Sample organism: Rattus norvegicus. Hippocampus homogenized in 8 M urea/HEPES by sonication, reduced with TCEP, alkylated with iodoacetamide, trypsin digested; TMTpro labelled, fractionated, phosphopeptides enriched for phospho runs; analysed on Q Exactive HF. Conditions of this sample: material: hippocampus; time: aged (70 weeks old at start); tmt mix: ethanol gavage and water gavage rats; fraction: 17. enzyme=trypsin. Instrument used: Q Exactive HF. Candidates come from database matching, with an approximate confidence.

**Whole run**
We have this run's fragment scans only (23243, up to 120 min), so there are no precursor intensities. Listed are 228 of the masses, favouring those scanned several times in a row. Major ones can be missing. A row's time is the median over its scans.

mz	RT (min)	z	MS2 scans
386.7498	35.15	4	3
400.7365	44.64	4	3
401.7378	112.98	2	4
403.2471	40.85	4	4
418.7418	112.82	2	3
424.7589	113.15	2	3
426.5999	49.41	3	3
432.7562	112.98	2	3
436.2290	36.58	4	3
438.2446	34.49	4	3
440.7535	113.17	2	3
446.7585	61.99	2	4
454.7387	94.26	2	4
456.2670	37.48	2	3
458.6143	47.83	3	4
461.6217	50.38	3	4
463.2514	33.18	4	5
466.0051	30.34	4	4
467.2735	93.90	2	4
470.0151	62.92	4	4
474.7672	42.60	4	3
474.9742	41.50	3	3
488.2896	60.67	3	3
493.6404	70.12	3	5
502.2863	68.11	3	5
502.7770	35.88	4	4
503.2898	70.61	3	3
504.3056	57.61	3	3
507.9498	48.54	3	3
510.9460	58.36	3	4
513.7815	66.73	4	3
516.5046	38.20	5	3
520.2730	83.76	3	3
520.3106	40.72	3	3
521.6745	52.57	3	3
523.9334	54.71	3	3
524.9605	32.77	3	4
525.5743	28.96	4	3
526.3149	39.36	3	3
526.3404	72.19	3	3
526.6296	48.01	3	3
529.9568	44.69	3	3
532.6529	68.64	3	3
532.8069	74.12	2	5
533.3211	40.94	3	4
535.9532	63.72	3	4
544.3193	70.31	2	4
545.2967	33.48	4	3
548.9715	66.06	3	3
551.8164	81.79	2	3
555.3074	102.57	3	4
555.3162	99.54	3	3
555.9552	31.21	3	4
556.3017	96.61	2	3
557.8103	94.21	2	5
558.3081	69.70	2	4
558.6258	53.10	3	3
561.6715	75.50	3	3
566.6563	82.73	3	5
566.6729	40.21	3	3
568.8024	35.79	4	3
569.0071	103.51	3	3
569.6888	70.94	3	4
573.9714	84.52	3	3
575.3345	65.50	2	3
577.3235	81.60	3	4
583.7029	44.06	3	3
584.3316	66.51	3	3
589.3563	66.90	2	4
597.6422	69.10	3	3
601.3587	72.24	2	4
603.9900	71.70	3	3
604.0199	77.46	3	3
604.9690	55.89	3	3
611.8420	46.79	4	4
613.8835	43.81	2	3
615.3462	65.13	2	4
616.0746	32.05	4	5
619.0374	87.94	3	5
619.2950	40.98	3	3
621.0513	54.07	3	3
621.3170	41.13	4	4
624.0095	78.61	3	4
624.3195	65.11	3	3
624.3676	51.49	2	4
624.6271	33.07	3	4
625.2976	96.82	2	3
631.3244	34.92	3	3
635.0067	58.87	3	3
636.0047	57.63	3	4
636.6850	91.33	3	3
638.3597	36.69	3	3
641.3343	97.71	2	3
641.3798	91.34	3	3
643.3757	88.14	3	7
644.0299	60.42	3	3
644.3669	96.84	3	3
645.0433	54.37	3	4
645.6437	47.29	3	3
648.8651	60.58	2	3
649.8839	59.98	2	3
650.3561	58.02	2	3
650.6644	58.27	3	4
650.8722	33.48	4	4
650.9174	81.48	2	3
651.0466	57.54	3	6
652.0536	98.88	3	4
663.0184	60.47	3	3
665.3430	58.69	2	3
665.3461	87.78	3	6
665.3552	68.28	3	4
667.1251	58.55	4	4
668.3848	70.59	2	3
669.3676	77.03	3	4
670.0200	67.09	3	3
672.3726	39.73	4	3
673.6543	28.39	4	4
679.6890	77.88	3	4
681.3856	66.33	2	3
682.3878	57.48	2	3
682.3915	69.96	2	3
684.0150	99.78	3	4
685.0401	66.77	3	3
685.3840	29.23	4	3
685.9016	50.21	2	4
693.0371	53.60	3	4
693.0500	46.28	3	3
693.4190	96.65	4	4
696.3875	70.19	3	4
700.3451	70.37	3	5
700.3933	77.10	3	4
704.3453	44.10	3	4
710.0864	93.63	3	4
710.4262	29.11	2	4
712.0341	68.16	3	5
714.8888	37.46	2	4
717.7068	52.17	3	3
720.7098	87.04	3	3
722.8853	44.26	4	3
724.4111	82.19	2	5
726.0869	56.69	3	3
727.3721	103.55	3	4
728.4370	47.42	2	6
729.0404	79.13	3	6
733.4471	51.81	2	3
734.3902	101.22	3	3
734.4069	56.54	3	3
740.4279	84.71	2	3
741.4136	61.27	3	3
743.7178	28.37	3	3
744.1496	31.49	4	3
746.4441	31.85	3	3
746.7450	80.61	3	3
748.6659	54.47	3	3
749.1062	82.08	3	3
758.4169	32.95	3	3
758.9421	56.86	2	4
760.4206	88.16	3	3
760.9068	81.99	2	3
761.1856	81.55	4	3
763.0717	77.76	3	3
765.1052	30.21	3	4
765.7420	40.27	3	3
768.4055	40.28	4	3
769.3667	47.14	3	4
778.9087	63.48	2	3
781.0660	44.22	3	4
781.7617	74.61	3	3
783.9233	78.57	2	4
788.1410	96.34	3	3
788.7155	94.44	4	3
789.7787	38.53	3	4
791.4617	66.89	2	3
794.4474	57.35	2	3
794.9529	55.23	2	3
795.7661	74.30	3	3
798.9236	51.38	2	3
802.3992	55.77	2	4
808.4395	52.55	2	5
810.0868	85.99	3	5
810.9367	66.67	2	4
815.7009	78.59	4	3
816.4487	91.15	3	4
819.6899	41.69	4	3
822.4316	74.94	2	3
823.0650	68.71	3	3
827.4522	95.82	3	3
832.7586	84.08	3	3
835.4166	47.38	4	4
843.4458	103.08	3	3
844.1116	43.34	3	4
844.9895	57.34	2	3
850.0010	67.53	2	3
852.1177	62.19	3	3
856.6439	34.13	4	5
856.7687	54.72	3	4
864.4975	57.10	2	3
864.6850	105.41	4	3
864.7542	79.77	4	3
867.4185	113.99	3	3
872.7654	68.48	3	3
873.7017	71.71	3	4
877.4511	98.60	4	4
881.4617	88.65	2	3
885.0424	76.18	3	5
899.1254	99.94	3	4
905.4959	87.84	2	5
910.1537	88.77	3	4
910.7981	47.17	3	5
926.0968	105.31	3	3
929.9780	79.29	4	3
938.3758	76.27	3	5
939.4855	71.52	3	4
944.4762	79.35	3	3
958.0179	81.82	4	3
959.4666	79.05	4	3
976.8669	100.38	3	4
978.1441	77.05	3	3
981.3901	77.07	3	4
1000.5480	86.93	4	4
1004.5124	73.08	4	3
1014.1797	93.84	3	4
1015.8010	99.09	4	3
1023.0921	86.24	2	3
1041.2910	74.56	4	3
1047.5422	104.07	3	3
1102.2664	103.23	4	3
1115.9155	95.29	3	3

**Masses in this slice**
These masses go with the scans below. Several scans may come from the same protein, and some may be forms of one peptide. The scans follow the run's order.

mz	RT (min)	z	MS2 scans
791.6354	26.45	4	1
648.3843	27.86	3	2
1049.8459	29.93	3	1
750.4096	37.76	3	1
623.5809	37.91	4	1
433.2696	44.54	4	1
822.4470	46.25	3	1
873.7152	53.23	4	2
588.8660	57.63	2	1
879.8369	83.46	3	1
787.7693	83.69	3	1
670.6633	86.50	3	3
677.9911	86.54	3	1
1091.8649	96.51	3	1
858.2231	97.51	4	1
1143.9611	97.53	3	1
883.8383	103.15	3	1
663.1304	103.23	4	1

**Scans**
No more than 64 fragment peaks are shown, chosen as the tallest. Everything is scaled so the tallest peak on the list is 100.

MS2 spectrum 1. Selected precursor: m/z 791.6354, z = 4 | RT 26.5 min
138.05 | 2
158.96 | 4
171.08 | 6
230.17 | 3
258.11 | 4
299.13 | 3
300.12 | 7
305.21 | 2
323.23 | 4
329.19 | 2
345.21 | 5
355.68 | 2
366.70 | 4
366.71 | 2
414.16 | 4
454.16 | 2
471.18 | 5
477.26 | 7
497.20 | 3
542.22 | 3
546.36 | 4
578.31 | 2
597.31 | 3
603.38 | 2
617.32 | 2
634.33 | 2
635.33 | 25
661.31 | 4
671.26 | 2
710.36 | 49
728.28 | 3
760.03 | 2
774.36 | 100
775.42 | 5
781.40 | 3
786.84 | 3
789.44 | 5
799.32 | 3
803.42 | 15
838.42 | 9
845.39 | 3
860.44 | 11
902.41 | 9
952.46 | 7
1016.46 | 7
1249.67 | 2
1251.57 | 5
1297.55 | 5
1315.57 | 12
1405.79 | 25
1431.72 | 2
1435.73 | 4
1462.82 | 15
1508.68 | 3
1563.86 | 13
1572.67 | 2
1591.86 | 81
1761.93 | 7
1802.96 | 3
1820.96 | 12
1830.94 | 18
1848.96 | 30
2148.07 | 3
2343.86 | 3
Best candidate: [+304.2071]-GDTGPAGP[+15.9949]K[+304.2071]GEP[+15.9949]GSP[+15.9949]GENGAP[+15.9949]GQM[+15.9949]GPR
Posterior probability: 0.75
Peak annotations:
* 329.19 = y3
* 661.31 = y6
* 774.36 = y7
* 845.39 = y8
* 902.41 = y9
* 1016.46 = y10
* 1315.57 = y13
* 1572.67 = y16
* 786.84 = y16^2
* 477.26 = b2
* 578.31 = b3
* 635.33 = b4
* 803.42 = b6
* 860.44 = b7
* 1405.79 = b9
* 1462.82 = b10
* 1591.86 = b11
* 1761.93 = b13
* 1848.96 = b14
* 2148.07 = b17
* 597.31 = y6-CH4SO
* 710.36 = y7-CH4SO
* 781.40 = y8-CH4SO
* 838.42 = y9-CH4SO
* 952.46 = y10-CH4SO
* 1251.57 = y13-CH4SO
* 1297.55 = y13-H2O
* 1508.68 = y16-CH4SO
* 617.32 = b4-H2O
* 1830.94 = b14-H2O
* 775.42 = a6
* 1563.86 = a11
* 1820.96 = a14
* 171.08 = GP[+15.9949] internal
* 258.11 = P[+15.9949]GS internal
* 299.13 = P[+15.9949]GQ internal
* 300.12 = GEP[+15.9949] internal
* 414.16 = P[+15.9949]GEN internal
* 471.18 = P[+15.9949]GENG internal
* 542.22 = P[+15.9949]GENGA internal
* 546.36 = P[+15.9949]K[+304.2071] internal
* 603.38 = GP[+15.9949]K[+304.2071] internal
* 305.21 = whole tag

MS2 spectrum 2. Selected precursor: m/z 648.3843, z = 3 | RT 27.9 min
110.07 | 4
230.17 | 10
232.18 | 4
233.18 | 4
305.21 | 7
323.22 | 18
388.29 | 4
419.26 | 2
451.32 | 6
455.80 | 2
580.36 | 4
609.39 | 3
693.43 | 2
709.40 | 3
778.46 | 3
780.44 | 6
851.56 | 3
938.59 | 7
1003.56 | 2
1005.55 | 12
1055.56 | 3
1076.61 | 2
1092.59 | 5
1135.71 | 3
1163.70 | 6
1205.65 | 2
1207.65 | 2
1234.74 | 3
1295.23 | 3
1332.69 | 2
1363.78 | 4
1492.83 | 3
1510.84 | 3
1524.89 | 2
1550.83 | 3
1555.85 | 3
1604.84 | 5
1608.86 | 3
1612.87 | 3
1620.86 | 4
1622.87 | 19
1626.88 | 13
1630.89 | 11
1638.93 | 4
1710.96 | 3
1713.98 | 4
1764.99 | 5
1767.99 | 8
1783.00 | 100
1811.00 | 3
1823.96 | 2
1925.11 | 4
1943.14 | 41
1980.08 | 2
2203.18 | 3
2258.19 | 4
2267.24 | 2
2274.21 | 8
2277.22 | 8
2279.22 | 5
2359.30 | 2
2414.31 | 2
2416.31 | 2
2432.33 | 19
Best candidate: [+304.2071]-NK[+304.2071]SPQAEEK[+304.2071]
Posterior probability: 0.99
Peak annotations:
* 451.32 = y1
* 580.36 = y2
* 709.40 = y3
* 780.44 = y4
* 1005.55 = y6
* 1092.59 = y7
* 1524.89 = y8
* 419.26 = b1
* 851.56 = b2
* 938.59 = b3
* 1163.70 = b5
* 1234.74 = b6
* 1363.78 = b7
* 1492.83 = b8
* 1135.71 = a5
* 1943.14 = precursor
* 305.21 = whole tag

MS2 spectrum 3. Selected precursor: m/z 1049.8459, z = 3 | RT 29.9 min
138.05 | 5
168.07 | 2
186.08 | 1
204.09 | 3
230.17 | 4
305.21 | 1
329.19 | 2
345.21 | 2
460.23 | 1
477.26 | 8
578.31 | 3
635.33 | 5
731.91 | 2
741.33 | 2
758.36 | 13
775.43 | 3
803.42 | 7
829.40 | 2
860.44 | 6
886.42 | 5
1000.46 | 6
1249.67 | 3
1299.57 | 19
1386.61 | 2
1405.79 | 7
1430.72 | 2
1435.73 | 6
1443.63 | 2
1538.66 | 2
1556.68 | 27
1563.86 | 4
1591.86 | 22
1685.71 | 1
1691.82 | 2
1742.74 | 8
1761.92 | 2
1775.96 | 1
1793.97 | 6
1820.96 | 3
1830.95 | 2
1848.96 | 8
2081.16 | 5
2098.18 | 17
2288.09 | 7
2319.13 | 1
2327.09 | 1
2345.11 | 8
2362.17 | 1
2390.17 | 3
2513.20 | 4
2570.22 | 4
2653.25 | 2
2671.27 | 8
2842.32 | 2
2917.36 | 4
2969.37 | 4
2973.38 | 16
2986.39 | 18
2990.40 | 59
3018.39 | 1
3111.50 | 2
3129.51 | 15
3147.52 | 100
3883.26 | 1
Best candidate: [+304.2071]-GDTGPAGP[+15.9949]K[+304.2071]GEP[+15.9949]GSP[+15.9949]GENGAP[+15.9949]GQMGPR
Posterior probability: 0.70
Peak annotations:
* 329.19 = y3
* 460.23 = y4
* 758.36 = y7
* 829.40 = y8
* 886.42 = y9
* 1000.46 = y10
* 1299.57 = y13
* 1386.61 = y14
* 1443.63 = y15
* 1556.68 = y16
* 1685.71 = y17
* 1742.74 = y18
* 2288.09 = y20
* 2345.11 = y21
* 2513.20 = y23
* 2570.22 = y24
* 2671.27 = y25
* 477.26 = b2
* 578.31 = b3
* 635.33 = b4
* 803.42 = b6
* 860.44 = b7
* 1405.79 = b9
* 731.91 = b10^2
* 1591.86 = b11
* 1761.92 = b13
* 1848.96 = b14
* 2319.13 = b19
* 2390.17 = b20
* 741.33 = y7-NH3
* 1538.66 = y16-H2O
* 2327.09 = y21-H2O
* 2653.25 = y25-H2O
* 1830.95 = b14-H2O
* 775.43 = a6
* 1563.86 = a11
* 1820.96 = a14
* 2362.17 = a20
* 3147.52 = precursor
* 305.21 = whole tag

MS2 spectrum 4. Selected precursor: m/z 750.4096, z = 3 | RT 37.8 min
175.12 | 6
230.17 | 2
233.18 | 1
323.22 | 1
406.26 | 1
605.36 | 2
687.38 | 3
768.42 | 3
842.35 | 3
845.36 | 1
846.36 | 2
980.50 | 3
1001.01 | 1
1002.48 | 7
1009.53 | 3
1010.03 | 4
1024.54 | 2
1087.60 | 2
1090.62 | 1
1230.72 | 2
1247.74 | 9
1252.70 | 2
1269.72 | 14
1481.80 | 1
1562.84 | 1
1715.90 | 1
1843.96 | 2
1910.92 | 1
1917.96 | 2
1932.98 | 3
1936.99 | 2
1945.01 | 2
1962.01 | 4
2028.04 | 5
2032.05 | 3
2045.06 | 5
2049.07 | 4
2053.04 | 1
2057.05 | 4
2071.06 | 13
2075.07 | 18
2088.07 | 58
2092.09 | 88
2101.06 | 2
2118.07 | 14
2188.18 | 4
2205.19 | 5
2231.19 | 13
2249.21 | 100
Best candidate: [+304.2071]-TQAYPDQK[+304.2071]PGTSGLR plus a sodium ion in place of a proton (+21.982 Da), site not determined
Posterior probability: 0.40
Peak annotations:
* 175.12 = y1
* 687.38 = y7
* 1247.74 = y9
* 1481.80 = y11
* 1715.90 = y13
* 1843.96 = y14
* 406.26 = b1
* 605.36 = b3
* 768.42 = b4
* 1002.48 = b6
* 1562.84 = b8
* 1962.01 = b13
* 1230.72 = y9-NH3
* 1945.01 = b13-NH3
* 2249.21 = precursor

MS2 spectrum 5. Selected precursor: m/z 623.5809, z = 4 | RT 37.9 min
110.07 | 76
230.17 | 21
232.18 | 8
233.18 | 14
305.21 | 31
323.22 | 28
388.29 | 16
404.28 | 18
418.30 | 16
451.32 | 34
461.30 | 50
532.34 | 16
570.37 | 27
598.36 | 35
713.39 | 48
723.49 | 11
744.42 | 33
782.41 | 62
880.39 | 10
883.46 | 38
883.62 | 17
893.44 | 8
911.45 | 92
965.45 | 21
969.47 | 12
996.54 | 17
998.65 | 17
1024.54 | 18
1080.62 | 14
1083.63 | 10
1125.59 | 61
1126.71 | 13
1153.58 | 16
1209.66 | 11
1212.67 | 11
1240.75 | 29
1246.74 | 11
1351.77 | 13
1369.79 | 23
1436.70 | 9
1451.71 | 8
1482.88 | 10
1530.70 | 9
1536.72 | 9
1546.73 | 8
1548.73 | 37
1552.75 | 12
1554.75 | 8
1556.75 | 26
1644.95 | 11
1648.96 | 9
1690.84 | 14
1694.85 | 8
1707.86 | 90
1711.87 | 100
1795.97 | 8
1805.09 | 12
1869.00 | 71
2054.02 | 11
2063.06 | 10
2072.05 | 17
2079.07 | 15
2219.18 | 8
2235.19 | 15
Best candidate: [+304.2071]-VGHDS[+79.9663]ELENQDK[+304.2071]K[+304.2071]
Posterior probability: 0.99
Peak annotations:
* 451.32 = y1
* 883.62 = y2
* 998.65 = y3
* 1126.71 = y4
* 1240.75 = y5
* 1369.79 = y6
* 1482.88 = y7
* 404.28 = b1
* 461.30 = b2
* 598.36 = b3
* 713.39 = b4
* 880.39 = b5
* 1351.77 = y6-H2O
* 1795.97 = y10-H3PO4
* 782.41 = b5-H3PO4
* 911.45 = b6-H3PO4
* 1024.54 = b7-H3PO4
* 1153.58 = b8-H3PO4
* 570.37 = a3
* 110.07 = H immonium
* 305.21 = whole tag

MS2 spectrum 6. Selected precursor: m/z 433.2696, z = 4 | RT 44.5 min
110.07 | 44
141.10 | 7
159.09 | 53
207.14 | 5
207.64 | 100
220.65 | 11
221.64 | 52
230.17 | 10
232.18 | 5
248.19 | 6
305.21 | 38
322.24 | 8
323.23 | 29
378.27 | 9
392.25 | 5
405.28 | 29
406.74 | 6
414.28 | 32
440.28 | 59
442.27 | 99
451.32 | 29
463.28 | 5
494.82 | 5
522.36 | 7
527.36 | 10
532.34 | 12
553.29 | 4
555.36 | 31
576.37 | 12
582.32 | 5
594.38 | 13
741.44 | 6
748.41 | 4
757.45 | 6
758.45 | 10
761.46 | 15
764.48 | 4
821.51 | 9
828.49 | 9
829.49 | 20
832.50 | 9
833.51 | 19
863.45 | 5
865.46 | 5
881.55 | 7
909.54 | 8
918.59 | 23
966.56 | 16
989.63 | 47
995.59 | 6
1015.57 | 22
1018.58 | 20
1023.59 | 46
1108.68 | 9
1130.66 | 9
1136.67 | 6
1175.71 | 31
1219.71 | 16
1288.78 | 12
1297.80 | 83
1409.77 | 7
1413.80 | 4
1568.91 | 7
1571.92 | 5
Best candidate: no confident match

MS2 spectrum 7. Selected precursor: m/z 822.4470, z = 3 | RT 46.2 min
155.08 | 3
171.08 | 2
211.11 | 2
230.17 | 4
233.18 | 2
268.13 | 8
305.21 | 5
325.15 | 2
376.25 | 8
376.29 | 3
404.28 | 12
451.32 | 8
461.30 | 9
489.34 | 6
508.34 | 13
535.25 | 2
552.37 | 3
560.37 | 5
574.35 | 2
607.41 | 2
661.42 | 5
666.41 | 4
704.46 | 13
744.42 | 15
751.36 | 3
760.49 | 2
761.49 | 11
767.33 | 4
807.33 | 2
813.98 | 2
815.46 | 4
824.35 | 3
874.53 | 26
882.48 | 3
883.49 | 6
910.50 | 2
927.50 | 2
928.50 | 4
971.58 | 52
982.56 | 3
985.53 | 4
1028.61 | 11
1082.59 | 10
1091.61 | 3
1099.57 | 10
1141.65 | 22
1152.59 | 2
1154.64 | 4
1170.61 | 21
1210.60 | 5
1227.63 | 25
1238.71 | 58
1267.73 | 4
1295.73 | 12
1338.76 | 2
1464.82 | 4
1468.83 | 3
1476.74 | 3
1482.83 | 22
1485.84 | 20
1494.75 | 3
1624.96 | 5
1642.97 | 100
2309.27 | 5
Best candidate: [+304.2071]-VGP[+15.9949]P[+15.9949]GPSGNAGPP[+15.9949]GPP[+15.9949]GPVGK[+304.2071]
Posterior probability: 0.75
Peak annotations:
* 451.32 = y1
* 508.34 = y2
* 607.41 = y3
* 704.46 = y4
* 761.49 = y5
* 874.53 = y6
* 971.58 = y7
* 1028.61 = y8
* 1141.65 = y9
* 1238.71 = y10
* 1295.73 = y11
* 404.28 = b1
* 461.30 = b2
* 574.35 = b3
* 744.42 = b5
* 928.50 = b7
* 985.53 = b8
* 1099.57 = b9
* 1170.61 = b10
* 1227.63 = b11
* 1494.75 = b14
* 910.50 = b7-H2O
* 1152.59 = b10-H2O
* 1210.60 = b11-NH3
* 1476.74 = b14-H2O
* 376.29 = a1
* 155.08 = GP internal
* 171.08 = GP[+15.9949] internal
* 211.11 = PP[+15.9949] internal
* 268.13 = P[+15.9949]GP internal
* 325.15 = GPP[+15.9949]G internal
* 535.25 = PP[+15.9949]GPP[+15.9949]G internal
* 305.21 = whole tag

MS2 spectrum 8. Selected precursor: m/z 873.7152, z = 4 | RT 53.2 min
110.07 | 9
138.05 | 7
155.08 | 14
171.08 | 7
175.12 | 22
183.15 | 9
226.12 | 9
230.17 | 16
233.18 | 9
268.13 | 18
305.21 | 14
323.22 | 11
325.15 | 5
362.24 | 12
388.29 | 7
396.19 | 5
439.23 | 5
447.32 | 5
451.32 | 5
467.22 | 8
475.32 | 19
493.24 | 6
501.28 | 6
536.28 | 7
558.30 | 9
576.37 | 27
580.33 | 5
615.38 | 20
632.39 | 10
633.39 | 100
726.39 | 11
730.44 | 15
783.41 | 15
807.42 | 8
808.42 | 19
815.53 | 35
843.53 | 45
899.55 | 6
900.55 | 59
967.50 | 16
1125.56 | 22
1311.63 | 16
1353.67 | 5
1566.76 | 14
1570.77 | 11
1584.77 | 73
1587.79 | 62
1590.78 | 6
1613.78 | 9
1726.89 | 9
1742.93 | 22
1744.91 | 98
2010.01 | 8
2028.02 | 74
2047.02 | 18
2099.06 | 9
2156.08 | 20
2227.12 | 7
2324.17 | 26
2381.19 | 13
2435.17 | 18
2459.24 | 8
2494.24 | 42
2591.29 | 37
Best candidate: [+304.2071]-GLTGPIGPP[+15.9949]GPAGAP[+15.9949]GDK[+304.2071]GETGPSGPAGPTGAR
Posterior probability: 0.30
Peak annotations:
* 175.12 = y1
* 501.28 = y5
* 558.30 = y6
* 726.39 = y8
* 783.41 = y9
* 967.50 = y11
* 1125.56 = y13
* 1311.63 = y15
* 362.24 = b1
* 475.32 = b2
* 576.37 = b3
* 633.39 = b4
* 730.44 = b5
* 843.53 = b6
* 900.55 = b7
* 1726.89 = y16-NH3
* 615.38 = b4-H2O
* 447.32 = a2
* 815.53 = a6
* 226.12 = GPA internal
* 268.13 = GPP[+15.9949] internal
* 325.15 = GPP[+15.9949]G internal
* 396.19 = P[+15.9949]GPAG internal
* 467.22 = P[+15.9949]GPAGA internal
* 493.24 = PP[+15.9949]GPAG internal
* 305.21 = whole tag

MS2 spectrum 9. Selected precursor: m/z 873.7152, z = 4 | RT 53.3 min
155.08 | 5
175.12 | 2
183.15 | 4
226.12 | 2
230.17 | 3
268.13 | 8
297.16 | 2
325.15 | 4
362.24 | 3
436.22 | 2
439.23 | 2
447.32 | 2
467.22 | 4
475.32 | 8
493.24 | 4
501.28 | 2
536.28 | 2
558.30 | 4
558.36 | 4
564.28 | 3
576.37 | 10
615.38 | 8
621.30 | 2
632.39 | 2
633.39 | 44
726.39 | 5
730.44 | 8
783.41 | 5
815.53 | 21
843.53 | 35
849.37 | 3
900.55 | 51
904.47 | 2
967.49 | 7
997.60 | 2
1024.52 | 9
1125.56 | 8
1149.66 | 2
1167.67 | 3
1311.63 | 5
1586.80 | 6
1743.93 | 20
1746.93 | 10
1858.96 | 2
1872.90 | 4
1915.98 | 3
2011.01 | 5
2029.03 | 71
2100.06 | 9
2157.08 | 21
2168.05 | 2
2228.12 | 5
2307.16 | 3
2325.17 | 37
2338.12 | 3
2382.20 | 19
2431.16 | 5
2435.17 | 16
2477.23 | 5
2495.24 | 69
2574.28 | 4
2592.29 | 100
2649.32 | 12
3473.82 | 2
Best candidate: [+304.2071]-GLTGPIGPP[+15.9949]GPAGAP[+15.9949]GDK[+304.2071]GETGPSGPAGPTGAR
Posterior probability: 0.90
Peak annotations:
* 175.12 = y1
* 501.28 = y5
* 558.30 = y6
* 726.39 = y8
* 783.41 = y9
* 967.49 = y11
* 1024.52 = y12
* 1125.56 = y13
* 1311.63 = y15
* 1743.93 = y16
* 1858.96 = y17
* 1915.98 = y18
* 2029.03 = y19
* 2100.06 = y20
* 2157.08 = y21
* 2228.12 = y22
* 2325.17 = y23
* 2382.20 = y24
* 2495.24 = y25
* 2592.29 = y26
* 2649.32 = y27
* 362.24 = b1
* 475.32 = b2
* 576.37 = b3
* 633.39 = b4
* 730.44 = b5
* 843.53 = b6
* 900.55 = b7
* 997.60 = b8
* 1167.67 = b10
* 2011.01 = y19-H2O
* 2307.16 = y23-H2O
* 2477.23 = y25-H2O
* 2574.28 = y26-H2O
* 558.36 = b3-H2O
* 615.38 = b4-H2O
* 1149.66 = b10-H2O
* 447.32 = a2
* 815.53 = a6
* 155.08 = GP internal
* 226.12 = GPA internal
* 268.13 = GPP[+15.9949] internal
* 297.16 = PAGA internal
* 325.15 = GPP[+15.9949]G internal
* 436.22 = PP[+15.9949]GPA internal
* 467.22 = P[+15.9949]GPAGA internal
* 493.24 = PP[+15.9949]GPAG internal
* 904.47 = P[+15.9949]GDK[+304.2071]GE internal

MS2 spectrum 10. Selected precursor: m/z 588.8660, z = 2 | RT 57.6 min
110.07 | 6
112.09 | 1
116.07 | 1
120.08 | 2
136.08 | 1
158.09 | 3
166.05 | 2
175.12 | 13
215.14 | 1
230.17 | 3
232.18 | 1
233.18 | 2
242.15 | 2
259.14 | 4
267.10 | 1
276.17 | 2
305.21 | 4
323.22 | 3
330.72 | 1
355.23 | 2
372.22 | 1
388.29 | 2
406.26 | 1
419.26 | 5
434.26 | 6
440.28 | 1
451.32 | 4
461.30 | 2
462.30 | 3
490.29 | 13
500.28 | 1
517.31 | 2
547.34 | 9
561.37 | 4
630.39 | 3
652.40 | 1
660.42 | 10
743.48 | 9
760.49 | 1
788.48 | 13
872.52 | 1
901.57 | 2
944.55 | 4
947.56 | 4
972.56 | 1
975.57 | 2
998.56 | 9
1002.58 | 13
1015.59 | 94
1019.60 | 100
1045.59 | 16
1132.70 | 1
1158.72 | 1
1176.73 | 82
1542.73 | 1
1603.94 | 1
Best candidate: [+304.2071]-EILQITR
Posterior probability: 0.65
Could also be: [+304.2071]-EILQLTR (confidence 0.35)
The I/L forms fit the peaks equally well.
Peak annotations under the best match:
* 175.12 = y1
* 276.17 = y2
* 517.31 = y4
* 630.39 = y5
* 743.48 = y6
* 434.26 = b1
* 547.34 = b2
* 660.42 = b3
* 788.48 = b4
* 901.57 = b5
* 158.09 = y1-NH3
* 259.14 = y2-NH3
* 372.22 = y3-NH3
* 500.28 = y4-NH3
* 406.26 = a1
* 760.49 = a4
* 1176.73 = precursor
* 112.09 = R-NH3 immonium
* 305.21 = whole tag

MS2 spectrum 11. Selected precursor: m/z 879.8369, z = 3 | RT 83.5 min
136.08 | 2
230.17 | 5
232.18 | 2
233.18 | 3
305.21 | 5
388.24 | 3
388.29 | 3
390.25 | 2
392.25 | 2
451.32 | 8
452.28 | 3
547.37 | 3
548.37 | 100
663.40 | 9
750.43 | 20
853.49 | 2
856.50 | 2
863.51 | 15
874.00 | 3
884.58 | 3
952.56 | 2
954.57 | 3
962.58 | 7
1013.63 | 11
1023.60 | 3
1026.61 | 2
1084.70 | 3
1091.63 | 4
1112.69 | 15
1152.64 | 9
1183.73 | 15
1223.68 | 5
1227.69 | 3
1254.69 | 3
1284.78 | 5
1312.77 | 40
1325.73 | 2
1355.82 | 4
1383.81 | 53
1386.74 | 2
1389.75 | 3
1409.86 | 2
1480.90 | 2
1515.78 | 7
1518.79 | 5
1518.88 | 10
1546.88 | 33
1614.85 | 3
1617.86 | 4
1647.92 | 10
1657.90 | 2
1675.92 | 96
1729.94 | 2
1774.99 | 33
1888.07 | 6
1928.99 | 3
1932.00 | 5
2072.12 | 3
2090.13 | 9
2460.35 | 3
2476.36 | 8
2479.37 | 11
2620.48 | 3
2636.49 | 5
Best candidate: [+304.2071]-FK[+304.2071]EVAEAYEVLSDPK[+304.2071]
Posterior probability: 0.99
Peak annotations:
* 451.32 = y1
* 548.37 = y2
* 663.40 = y3
* 750.43 = y4
* 863.51 = y5
* 962.58 = y6
* 1091.63 = y7
* 1254.69 = y8
* 1325.73 = y9
* 452.28 = b1
* 884.58 = b2
* 1013.63 = b3
* 1112.69 = b4
* 1183.73 = b5
* 1312.77 = b6
* 1383.81 = b7
* 1546.88 = b8
* 1675.92 = b9
* 1774.99 = b10
* 1888.07 = b11
* 2090.13 = b13
* 1657.90 = b9-H2O
* 2072.12 = b13-H2O
* 1084.70 = a4
* 1284.78 = a6
* 1355.82 = a7
* 1518.88 = a8
* 1647.92 = a9
* 136.08 = Y immonium
* 305.21 = whole tag

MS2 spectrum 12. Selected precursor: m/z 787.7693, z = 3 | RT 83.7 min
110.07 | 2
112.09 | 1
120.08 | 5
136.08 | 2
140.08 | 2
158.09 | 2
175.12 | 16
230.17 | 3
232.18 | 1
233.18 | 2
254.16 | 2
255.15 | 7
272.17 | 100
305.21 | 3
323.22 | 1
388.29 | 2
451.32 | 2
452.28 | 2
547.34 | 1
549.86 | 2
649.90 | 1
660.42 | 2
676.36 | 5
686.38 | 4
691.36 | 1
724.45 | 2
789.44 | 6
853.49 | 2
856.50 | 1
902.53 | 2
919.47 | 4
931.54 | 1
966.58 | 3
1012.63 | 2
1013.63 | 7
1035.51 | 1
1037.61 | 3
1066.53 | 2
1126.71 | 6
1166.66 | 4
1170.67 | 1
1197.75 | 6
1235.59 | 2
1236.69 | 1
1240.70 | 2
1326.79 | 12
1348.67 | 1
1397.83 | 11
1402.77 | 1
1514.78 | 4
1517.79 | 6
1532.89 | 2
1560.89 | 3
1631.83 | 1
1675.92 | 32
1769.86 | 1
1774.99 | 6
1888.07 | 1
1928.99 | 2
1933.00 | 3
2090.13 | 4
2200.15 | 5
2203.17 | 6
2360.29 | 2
Best candidate: [+304.2071]-FK[+304.2071]EIAEAYDVLSDPR
Posterior probability: 0.99
Peak annotations:
* 175.12 = y1
* 272.17 = y2
* 686.38 = y6
* 1035.51 = y9
* 1235.59 = y11
* 1348.67 = y12
* 452.28 = b1
* 1013.63 = b3
* 1126.71 = b4
* 1197.75 = b5
* 1326.79 = b6
* 1397.83 = b7
* 1560.89 = b8
* 1675.92 = b9
* 1774.99 = b10
* 1888.07 = b11
* 2090.13 = b13
* 158.09 = y1-NH3
* 254.16 = y2-H2O
* 255.15 = y2-NH3
* 1532.89 = a8
* 112.09 = R-NH3 immonium
* 120.08 = F immonium
* 136.08 = Y immonium
* 305.21 = whole tag

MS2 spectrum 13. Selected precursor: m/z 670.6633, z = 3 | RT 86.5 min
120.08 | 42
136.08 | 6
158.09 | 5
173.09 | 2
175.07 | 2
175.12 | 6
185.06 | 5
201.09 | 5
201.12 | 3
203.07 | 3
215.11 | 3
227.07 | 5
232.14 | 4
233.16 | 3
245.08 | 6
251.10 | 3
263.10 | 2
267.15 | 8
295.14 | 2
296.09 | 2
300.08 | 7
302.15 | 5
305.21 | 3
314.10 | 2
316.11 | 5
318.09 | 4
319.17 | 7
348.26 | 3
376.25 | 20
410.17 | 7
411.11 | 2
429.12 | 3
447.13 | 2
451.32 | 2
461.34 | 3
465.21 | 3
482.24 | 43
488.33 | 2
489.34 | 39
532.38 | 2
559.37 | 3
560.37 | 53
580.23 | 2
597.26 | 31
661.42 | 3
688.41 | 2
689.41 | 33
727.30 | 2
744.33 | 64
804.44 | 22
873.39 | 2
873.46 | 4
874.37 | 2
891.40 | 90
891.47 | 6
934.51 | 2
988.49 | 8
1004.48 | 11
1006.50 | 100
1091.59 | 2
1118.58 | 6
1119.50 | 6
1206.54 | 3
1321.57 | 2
Best candidate: [+304.2071]-ALAEDSDIFFDYSGR
Posterior probability: 0.99
Peak annotations:
* 175.12 = y1
* 232.14 = y2
* 319.17 = y3
* 482.24 = y4
* 597.26 = y5
* 744.33 = y6
* 891.40 = y7
* 1004.48 = y8
* 1119.50 = y9
* 1206.54 = y10
* 1321.57 = y11
* 376.25 = b1
* 489.34 = b2
* 560.37 = b3
* 689.41 = b4
* 804.44 = b5
* 891.47 = b6
* 1006.50 = b7
* 158.09 = y1-NH3
* 215.11 = y2-NH3
* 302.15 = y3-NH3
* 465.21 = y4-NH3
* 580.23 = y5-NH3
* 727.30 = y6-NH3
* 873.39 = y7-H2O
* 874.37 = y7-NH3
* 873.46 = b6-H2O
* 988.49 = b7-H2O
* 348.26 = a1
* 461.34 = a2
* 532.38 = a3
* 661.42 = a4
* 173.09 = AE-CO internal
* 175.07 = DS-CO internal
* 185.06 = DS-H2O internal
* 201.09 = AE internal
* 203.07 = DS internal
* 227.07 = ED-H2O internal
* 245.08 = ED internal
* 251.10 = YS internal
* 263.10 = FD internal
* 267.15 = FF-CO internal
* 295.14 = FF internal
* 300.08 = DSD-H2O internal
* 316.11 = AED internal
* 318.09 = DSD internal
* 410.17 = FFD internal
* 447.13 = EDSD internal
* 120.08 = F immonium
* 136.08 = Y immonium
* 305.21 = whole tag

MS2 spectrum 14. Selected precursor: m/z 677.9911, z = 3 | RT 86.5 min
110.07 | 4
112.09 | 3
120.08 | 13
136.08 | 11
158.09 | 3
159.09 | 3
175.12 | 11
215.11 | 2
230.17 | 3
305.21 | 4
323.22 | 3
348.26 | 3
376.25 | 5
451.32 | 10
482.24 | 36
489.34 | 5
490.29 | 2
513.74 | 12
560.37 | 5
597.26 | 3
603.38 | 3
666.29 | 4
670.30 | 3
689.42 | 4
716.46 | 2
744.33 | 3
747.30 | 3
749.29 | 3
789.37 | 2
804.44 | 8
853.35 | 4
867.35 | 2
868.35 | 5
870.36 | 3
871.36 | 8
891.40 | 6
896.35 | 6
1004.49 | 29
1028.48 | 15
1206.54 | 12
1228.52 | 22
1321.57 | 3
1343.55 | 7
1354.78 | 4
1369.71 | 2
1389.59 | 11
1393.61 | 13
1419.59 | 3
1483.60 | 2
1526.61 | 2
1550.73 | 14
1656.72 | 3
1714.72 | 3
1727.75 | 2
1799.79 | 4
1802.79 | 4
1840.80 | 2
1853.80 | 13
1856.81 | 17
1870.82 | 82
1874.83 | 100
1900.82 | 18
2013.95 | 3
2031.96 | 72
Against scan 13, this peptide measures about 21.98 Da heavier. The peaks in common include scan 13's b4, b5, y1, y4, y5, y6, y7 and y8. Moved by the same mass: that scan's b7 to 1028.48, y10 to 1228.52, y11 to 1343.55.
Best candidate: [+304.2071]-ALAEDSDIFFDYSGR, carrying a sodium ion in place of a proton (+21.982 Da) at an undetermined site
Posterior probability: 0.90
Peak annotations:
* 175.12 = y1
* 482.24 = y4
* 597.26 = y5
* 744.33 = y6
* 891.40 = y7
* 1004.49 = y8
* 1228.52 = y10
* 1343.55 = y11
* 1656.72 = y14
* 376.25 = b1
* 489.34 = b2
* 560.37 = b3
* 689.42 = b4
* 804.44 = b5
* 1028.48 = b7
* 1550.73 = b11
* 158.09 = y1-NH3
* 215.11 = y2-NH3
* 1526.61 = y13-NH3
* 348.26 = a1
* 2031.96 = precursor
* 112.09 = R-NH3 immonium
* 120.08 = F immonium
* 136.08 = Y immonium
* 305.21 = whole tag

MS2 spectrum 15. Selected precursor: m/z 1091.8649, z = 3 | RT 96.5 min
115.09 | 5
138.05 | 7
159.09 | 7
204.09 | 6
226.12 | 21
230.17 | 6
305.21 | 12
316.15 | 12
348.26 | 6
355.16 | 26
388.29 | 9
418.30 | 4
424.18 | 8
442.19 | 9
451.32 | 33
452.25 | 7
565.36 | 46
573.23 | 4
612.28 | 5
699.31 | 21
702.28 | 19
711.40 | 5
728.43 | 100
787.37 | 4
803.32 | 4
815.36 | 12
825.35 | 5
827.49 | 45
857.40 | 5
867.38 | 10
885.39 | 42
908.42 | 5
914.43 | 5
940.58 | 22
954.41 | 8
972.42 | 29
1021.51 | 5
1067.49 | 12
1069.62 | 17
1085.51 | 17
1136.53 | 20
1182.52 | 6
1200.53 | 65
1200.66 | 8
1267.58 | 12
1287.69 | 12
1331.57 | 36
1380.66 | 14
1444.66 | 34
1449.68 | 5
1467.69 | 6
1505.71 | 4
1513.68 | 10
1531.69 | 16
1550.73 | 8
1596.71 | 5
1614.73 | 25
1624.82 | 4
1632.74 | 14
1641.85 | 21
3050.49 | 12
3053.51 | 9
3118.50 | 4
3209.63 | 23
Best candidate: [+304.2071]-M[+15.9949]C[+57.0215]SWSLDMLSTPQESMELVYNK[+304.2071]
Posterior probability: 0.99
Peak annotations:
* 451.32 = y1
* 565.36 = y2
* 728.43 = y3
* 827.49 = y4
* 940.58 = y5
* 1069.62 = y6
* 1200.66 = y7
* 1287.69 = y8
* 1641.85 = y11
* 452.25 = b1
* 612.28 = b2
* 699.31 = b3
* 885.39 = b4
* 972.42 = b5
* 1085.51 = b6
* 1200.53 = b7
* 1331.57 = b8
* 1444.66 = b9
* 1531.69 = b10
* 1632.74 = b11
* 711.40 = y3-NH3
* 1624.82 = y11-NH3
* 867.38 = b4-H2O
* 908.42 = b5-CH4SO
* 954.41 = b5-H2O
* 1021.51 = b6-CH4SO
* 1067.49 = b6-H2O
* 1136.53 = b7-CH4SO
* 1182.52 = b7-H2O
* 1267.58 = b8-CH4SO
* 1380.66 = b9-CH4SO
* 1467.69 = b10-CH4SO
* 1513.68 = b10-H2O
* 1614.73 = b11-H2O
* 857.40 = a4
* 226.12 = PQ internal
* 316.15 = SLD internal
* 355.16 = PQE internal
* 442.19 = PQES internal
* 573.23 = PQESM internal
* 702.28 = PQESME internal
* 159.09 = W immonium
* 305.21 = whole tag

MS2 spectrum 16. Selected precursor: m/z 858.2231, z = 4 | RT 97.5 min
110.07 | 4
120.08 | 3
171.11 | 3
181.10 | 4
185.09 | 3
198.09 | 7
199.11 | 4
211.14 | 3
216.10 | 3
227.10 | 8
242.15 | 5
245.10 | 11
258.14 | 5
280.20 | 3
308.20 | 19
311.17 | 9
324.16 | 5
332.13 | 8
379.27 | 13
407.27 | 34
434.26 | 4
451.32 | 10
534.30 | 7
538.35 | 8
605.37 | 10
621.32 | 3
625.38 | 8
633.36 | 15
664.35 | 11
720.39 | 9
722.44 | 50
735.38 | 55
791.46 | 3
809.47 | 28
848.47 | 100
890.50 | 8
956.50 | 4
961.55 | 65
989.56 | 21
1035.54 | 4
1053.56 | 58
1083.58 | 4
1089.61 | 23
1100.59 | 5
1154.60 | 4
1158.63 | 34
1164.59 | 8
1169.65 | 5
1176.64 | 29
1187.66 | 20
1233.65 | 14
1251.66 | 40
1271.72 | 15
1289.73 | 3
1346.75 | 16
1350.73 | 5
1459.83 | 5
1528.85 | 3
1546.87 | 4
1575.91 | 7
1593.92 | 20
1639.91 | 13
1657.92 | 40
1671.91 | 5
Best candidate: [+304.2071]-ETEALLQSIGISPEPPLVPTPM[+15.9949]SPSSK[+304.2071]
Posterior probability: 0.99
Peak annotations:
* 451.32 = y1
* 538.35 = y2
* 625.38 = y3
* 722.44 = y4
* 809.47 = y5
* 956.50 = y6
* 1053.56 = y7
* 1154.60 = y8
* 1251.66 = y9
* 1350.73 = y10
* 1657.92 = y13
* 434.26 = b1
* 664.35 = b3
* 735.38 = b4
* 848.47 = b5
* 961.55 = b6
* 1089.61 = b7
* 1176.64 = b8
* 1289.73 = b9
* 1346.75 = b10
* 1459.83 = b11
* 1546.87 = b12
* 791.46 = y5-H2O
* 989.56 = y7-CH4SO
* 1035.54 = y7-H2O
* 1187.66 = y9-CH4SO
* 1233.65 = y9-H2O
* 1593.92 = y13-CH4SO
* 1639.91 = y13-H2O
* 1158.63 = b8-H2O
* 1271.72 = b9-H2O
* 1528.85 = b12-H2O
* 171.11 = IG internal
* 181.10 = PT-H2O internal
* 185.09 = SP internal
* 198.09 = QS-H2O internal
* 199.11 = PT internal
* 211.14 = PL internal
* 216.10 = QS internal
* 227.10 = PE internal
* 242.15 = LQ internal
* 245.10 = PM[+15.9949] internal
* 258.14 = SIG internal
* 308.20 = PPL internal
* 324.16 = PEP internal
* 332.13 = PM[+15.9949]S internal
* 407.27 = PPLV internal
* 605.37 = PPLVPT internal
* 633.36 = PEPPLV internal

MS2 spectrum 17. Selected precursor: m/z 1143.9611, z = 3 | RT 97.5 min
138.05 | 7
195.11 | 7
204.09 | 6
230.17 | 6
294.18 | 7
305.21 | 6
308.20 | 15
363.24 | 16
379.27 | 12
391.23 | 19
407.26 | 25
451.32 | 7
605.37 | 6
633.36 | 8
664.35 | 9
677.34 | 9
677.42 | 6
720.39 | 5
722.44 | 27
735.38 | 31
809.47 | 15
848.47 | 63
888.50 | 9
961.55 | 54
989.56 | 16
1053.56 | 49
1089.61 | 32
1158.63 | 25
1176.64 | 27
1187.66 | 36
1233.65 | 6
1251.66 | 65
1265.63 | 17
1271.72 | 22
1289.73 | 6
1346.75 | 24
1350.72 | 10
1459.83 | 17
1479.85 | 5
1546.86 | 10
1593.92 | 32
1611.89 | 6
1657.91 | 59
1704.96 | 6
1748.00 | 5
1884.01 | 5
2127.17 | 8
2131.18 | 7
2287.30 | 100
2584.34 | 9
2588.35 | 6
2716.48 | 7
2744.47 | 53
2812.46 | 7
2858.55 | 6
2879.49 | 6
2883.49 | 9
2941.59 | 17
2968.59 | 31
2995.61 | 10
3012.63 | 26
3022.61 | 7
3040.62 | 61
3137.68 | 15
Same neutral mass as scan 16, at another charge and at about the same time. Recurring here: that scan's b12, y1, y4, y5, y7, y9, y10 and y13.
Best candidate: [+304.2071]-ETEALLQSIGISPEPPLVPTPM[+15.9949]SPSSK[+304.2071]
Posterior probability: 0.99
Peak annotations:
* 451.32 = y1
* 722.44 = y4
* 809.47 = y5
* 1053.56 = y7
* 1251.66 = y9
* 1350.72 = y10
* 1657.91 = y13
* 1884.01 = y15
* 664.35 = b3
* 735.38 = b4
* 848.47 = b5
* 961.55 = b6
* 1089.61 = b7
* 1176.64 = b8
* 1289.73 = b9
* 1346.75 = b10
* 1459.83 = b11
* 1546.86 = b12
* 989.56 = y7-CH4SO
* 1187.66 = y9-CH4SO
* 1233.65 = y9-H2O
* 1593.92 = y13-CH4SO
* 1158.63 = b8-H2O
* 1271.72 = b9-H2O
* 195.11 = PP internal
* 308.20 = PPL internal
* 407.26 = PPLV internal
* 605.37 = PPLVPT internal
* 633.36 = PEPPLV internal
* 305.21 = whole tag

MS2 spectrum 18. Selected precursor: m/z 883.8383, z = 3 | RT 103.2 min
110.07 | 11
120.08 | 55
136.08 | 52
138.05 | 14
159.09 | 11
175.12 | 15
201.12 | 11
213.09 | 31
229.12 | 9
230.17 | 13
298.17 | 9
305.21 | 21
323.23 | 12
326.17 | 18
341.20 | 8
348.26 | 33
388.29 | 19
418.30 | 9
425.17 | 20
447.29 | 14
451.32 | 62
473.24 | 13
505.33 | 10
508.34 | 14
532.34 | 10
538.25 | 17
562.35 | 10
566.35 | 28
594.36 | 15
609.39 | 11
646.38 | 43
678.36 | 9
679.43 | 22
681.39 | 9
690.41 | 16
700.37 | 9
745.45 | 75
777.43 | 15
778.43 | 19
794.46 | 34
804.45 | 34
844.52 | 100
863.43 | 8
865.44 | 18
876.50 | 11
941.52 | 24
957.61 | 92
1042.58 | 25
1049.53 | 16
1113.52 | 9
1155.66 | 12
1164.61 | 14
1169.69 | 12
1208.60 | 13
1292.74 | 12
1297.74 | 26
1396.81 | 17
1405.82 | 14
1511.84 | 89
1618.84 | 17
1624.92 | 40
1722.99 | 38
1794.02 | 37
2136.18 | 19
Best candidate: [+304.2071]-NLNVVIPDPDILTFDLDK[+304.2071]
Posterior probability: 0.98
Peak annotations:
* 451.32 = y1
* 566.35 = y2
* 679.43 = y3
* 794.46 = y4
* 941.52 = y5
* 1042.58 = y6
* 1155.66 = y7
* 532.34 = b2
* 646.38 = b3
* 745.45 = b4
* 844.52 = b5
* 957.61 = b6
* 1169.69 = b8
* 777.43 = y4-NH3
* 201.12 = DI-CO internal
* 213.09 = PD internal
* 229.12 = DI internal
* 326.17 = IPD internal
* 425.17 = PDPD internal
* 538.25 = PDPDI internal
* 120.08 = F immonium
* 305.21 = whole tag

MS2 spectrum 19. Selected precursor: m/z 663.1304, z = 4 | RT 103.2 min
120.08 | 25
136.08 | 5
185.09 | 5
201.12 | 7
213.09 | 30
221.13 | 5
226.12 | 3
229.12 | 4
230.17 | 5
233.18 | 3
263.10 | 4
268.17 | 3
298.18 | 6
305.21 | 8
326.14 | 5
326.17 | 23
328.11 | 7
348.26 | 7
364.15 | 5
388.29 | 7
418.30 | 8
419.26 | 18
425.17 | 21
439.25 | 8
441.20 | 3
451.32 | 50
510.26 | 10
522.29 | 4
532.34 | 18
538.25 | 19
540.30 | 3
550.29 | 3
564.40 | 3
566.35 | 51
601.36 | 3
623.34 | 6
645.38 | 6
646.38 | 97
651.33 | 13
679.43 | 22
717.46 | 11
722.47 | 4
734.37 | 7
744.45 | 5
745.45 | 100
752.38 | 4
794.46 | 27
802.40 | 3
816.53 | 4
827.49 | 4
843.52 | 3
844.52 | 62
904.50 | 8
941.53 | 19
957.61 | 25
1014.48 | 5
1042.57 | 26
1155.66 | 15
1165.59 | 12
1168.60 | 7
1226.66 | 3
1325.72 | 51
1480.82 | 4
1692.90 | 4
The same neutral mass as scan 18, at another charge and at about the same time. Shared peaks include that scan's b6, y1, y2, y3, y4, y5, y6 and y7.
Best candidate: [+304.2071]-NLNVVIPDPDILTFDLDK[+304.2071]
Posterior probability: 0.99
Peak annotations:
* 451.32 = y1
* 566.35 = y2
* 679.43 = y3
* 794.46 = y4
* 941.53 = y5
* 1042.57 = y6
* 1155.66 = y7
* 1480.82 = y10
* 1692.90 = y12
* 419.26 = b1
* 532.34 = b2
* 646.38 = b3
* 745.45 = b4
* 844.52 = b5
* 957.61 = b6
* 827.49 = b5-NH3
* 717.46 = a4
* 816.53 = a5
* 185.09 = PD-CO internal
* 201.12 = DI-CO internal
* 213.09 = PD internal
* 229.12 = DI internal
* 263.10 = FD internal
* 326.17 = IPD internal
* 328.11 = DPD internal
* 364.15 = TFD internal
* 425.17 = PDPD internal
* 439.25 = PDIL internal
* 441.20 = DPDI internal
* 538.25 = PDPDI internal
* 540.30 = PDILT internal
* 651.33 = PDPDIL internal
* 120.08 = F immonium
* 305.21 = whole tag

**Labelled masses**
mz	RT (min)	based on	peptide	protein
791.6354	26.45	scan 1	[+304.2071]-GDTGPAGP[+15.9949]K[+304.2071]GEP[+15.9949]GSP[+15.9949]GENGAP[+15.9949]GQM[+15.9949]GPR (uncertain)	Col1a1, if the peptide is right
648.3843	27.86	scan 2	[+304.2071]-NK[+304.2071]SPQAEEK[+304.2071]	Dnajb4
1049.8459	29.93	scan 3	[+304.2071]-GDTGPAGP[+15.9949]K[+304.2071]GEP[+15.9949]GSP[+15.9949]GENGAP[+15.9949]GQMGPR (uncertain)	Col1a1, if the peptide is right
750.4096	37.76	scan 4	[+304.2071]-TQAYPDQK[+304.2071]PGTSGLR with a sodium ion in place of a proton (+21.982 Da) (unlocalised) (only a guess)	Pgm1, if the peptide is right
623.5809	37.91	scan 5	[+304.2071]-VGHDS[+79.9663]ELENQDK[+304.2071]K[+304.2071]	Dync1i1
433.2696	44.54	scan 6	unlabelled	-
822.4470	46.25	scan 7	[+304.2071]-VGP[+15.9949]P[+15.9949]GPSGNAGPP[+15.9949]GPP[+15.9949]GPVGK[+304.2071] (uncertain)	Col1a1, if the peptide is right
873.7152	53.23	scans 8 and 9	[+304.2071]-GLTGPIGPP[+15.9949]GPAGAP[+15.9949]GDK[+304.2071]GETGPSGPAGPTGAR	Col1a1
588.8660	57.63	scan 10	[+304.2071]-EILQITR (I or L uncertain)	Fgfr1op2 (or a close relative)
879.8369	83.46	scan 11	[+304.2071]-FK[+304.2071]EVAEAYEVLSDPK[+304.2071]	Dnajb4
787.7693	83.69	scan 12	[+304.2071]-FK[+304.2071]EIAEAYDVLSDPR	a variant or close relative of Dnajb4
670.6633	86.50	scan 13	[+304.2071]-ALAEDSDIFFDYSGR	Dync1i1
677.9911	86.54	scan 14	[+304.2071]-ALAEDSDIFFDYSGR plus a sodium ion in place of a proton (+21.982 Da), site not determined	Dync1i1
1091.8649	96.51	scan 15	[+304.2071]-M[+15.9949]C[+57.0215]SWSLDMLSTPQESMELVYNK[+304.2071]	Dync1i1
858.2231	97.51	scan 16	[+304.2071]-ETEALLQSIGISPEPPLVPTPM[+15.9949]SPSSK[+304.2071]	a variant or close relative of Dync1i1
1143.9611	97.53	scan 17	[+304.2071]-ETEALLQSIGISPEPPLVPTPM[+15.9949]SPSSK[+304.2071]	a variant or close relative of Dync1i1
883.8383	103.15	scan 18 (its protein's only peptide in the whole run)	[+304.2071]-NLNVVIPDPDILTFDLDK[+304.2071]	Ppm1l (rests on one peptide)
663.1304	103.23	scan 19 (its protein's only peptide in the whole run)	[+304.2071]-NLNVVIPDPDILTFDLDK[+304.2071]	Ppm1l (rests on one peptide)

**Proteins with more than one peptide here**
- Scans 2, 11 and 12: 3 peptides of DnaJ (Hsp40) homolog, subfamily B, member 4 (Dnajb4, A0A9K3Y755) or of its close relatives.
- Scans 5, 13, 14, 15, 16 and 17: 4 peptides of Cytoplasmic dynein 1 intermediate chain 1 (Dync1i1, Q63100) or of its close relatives.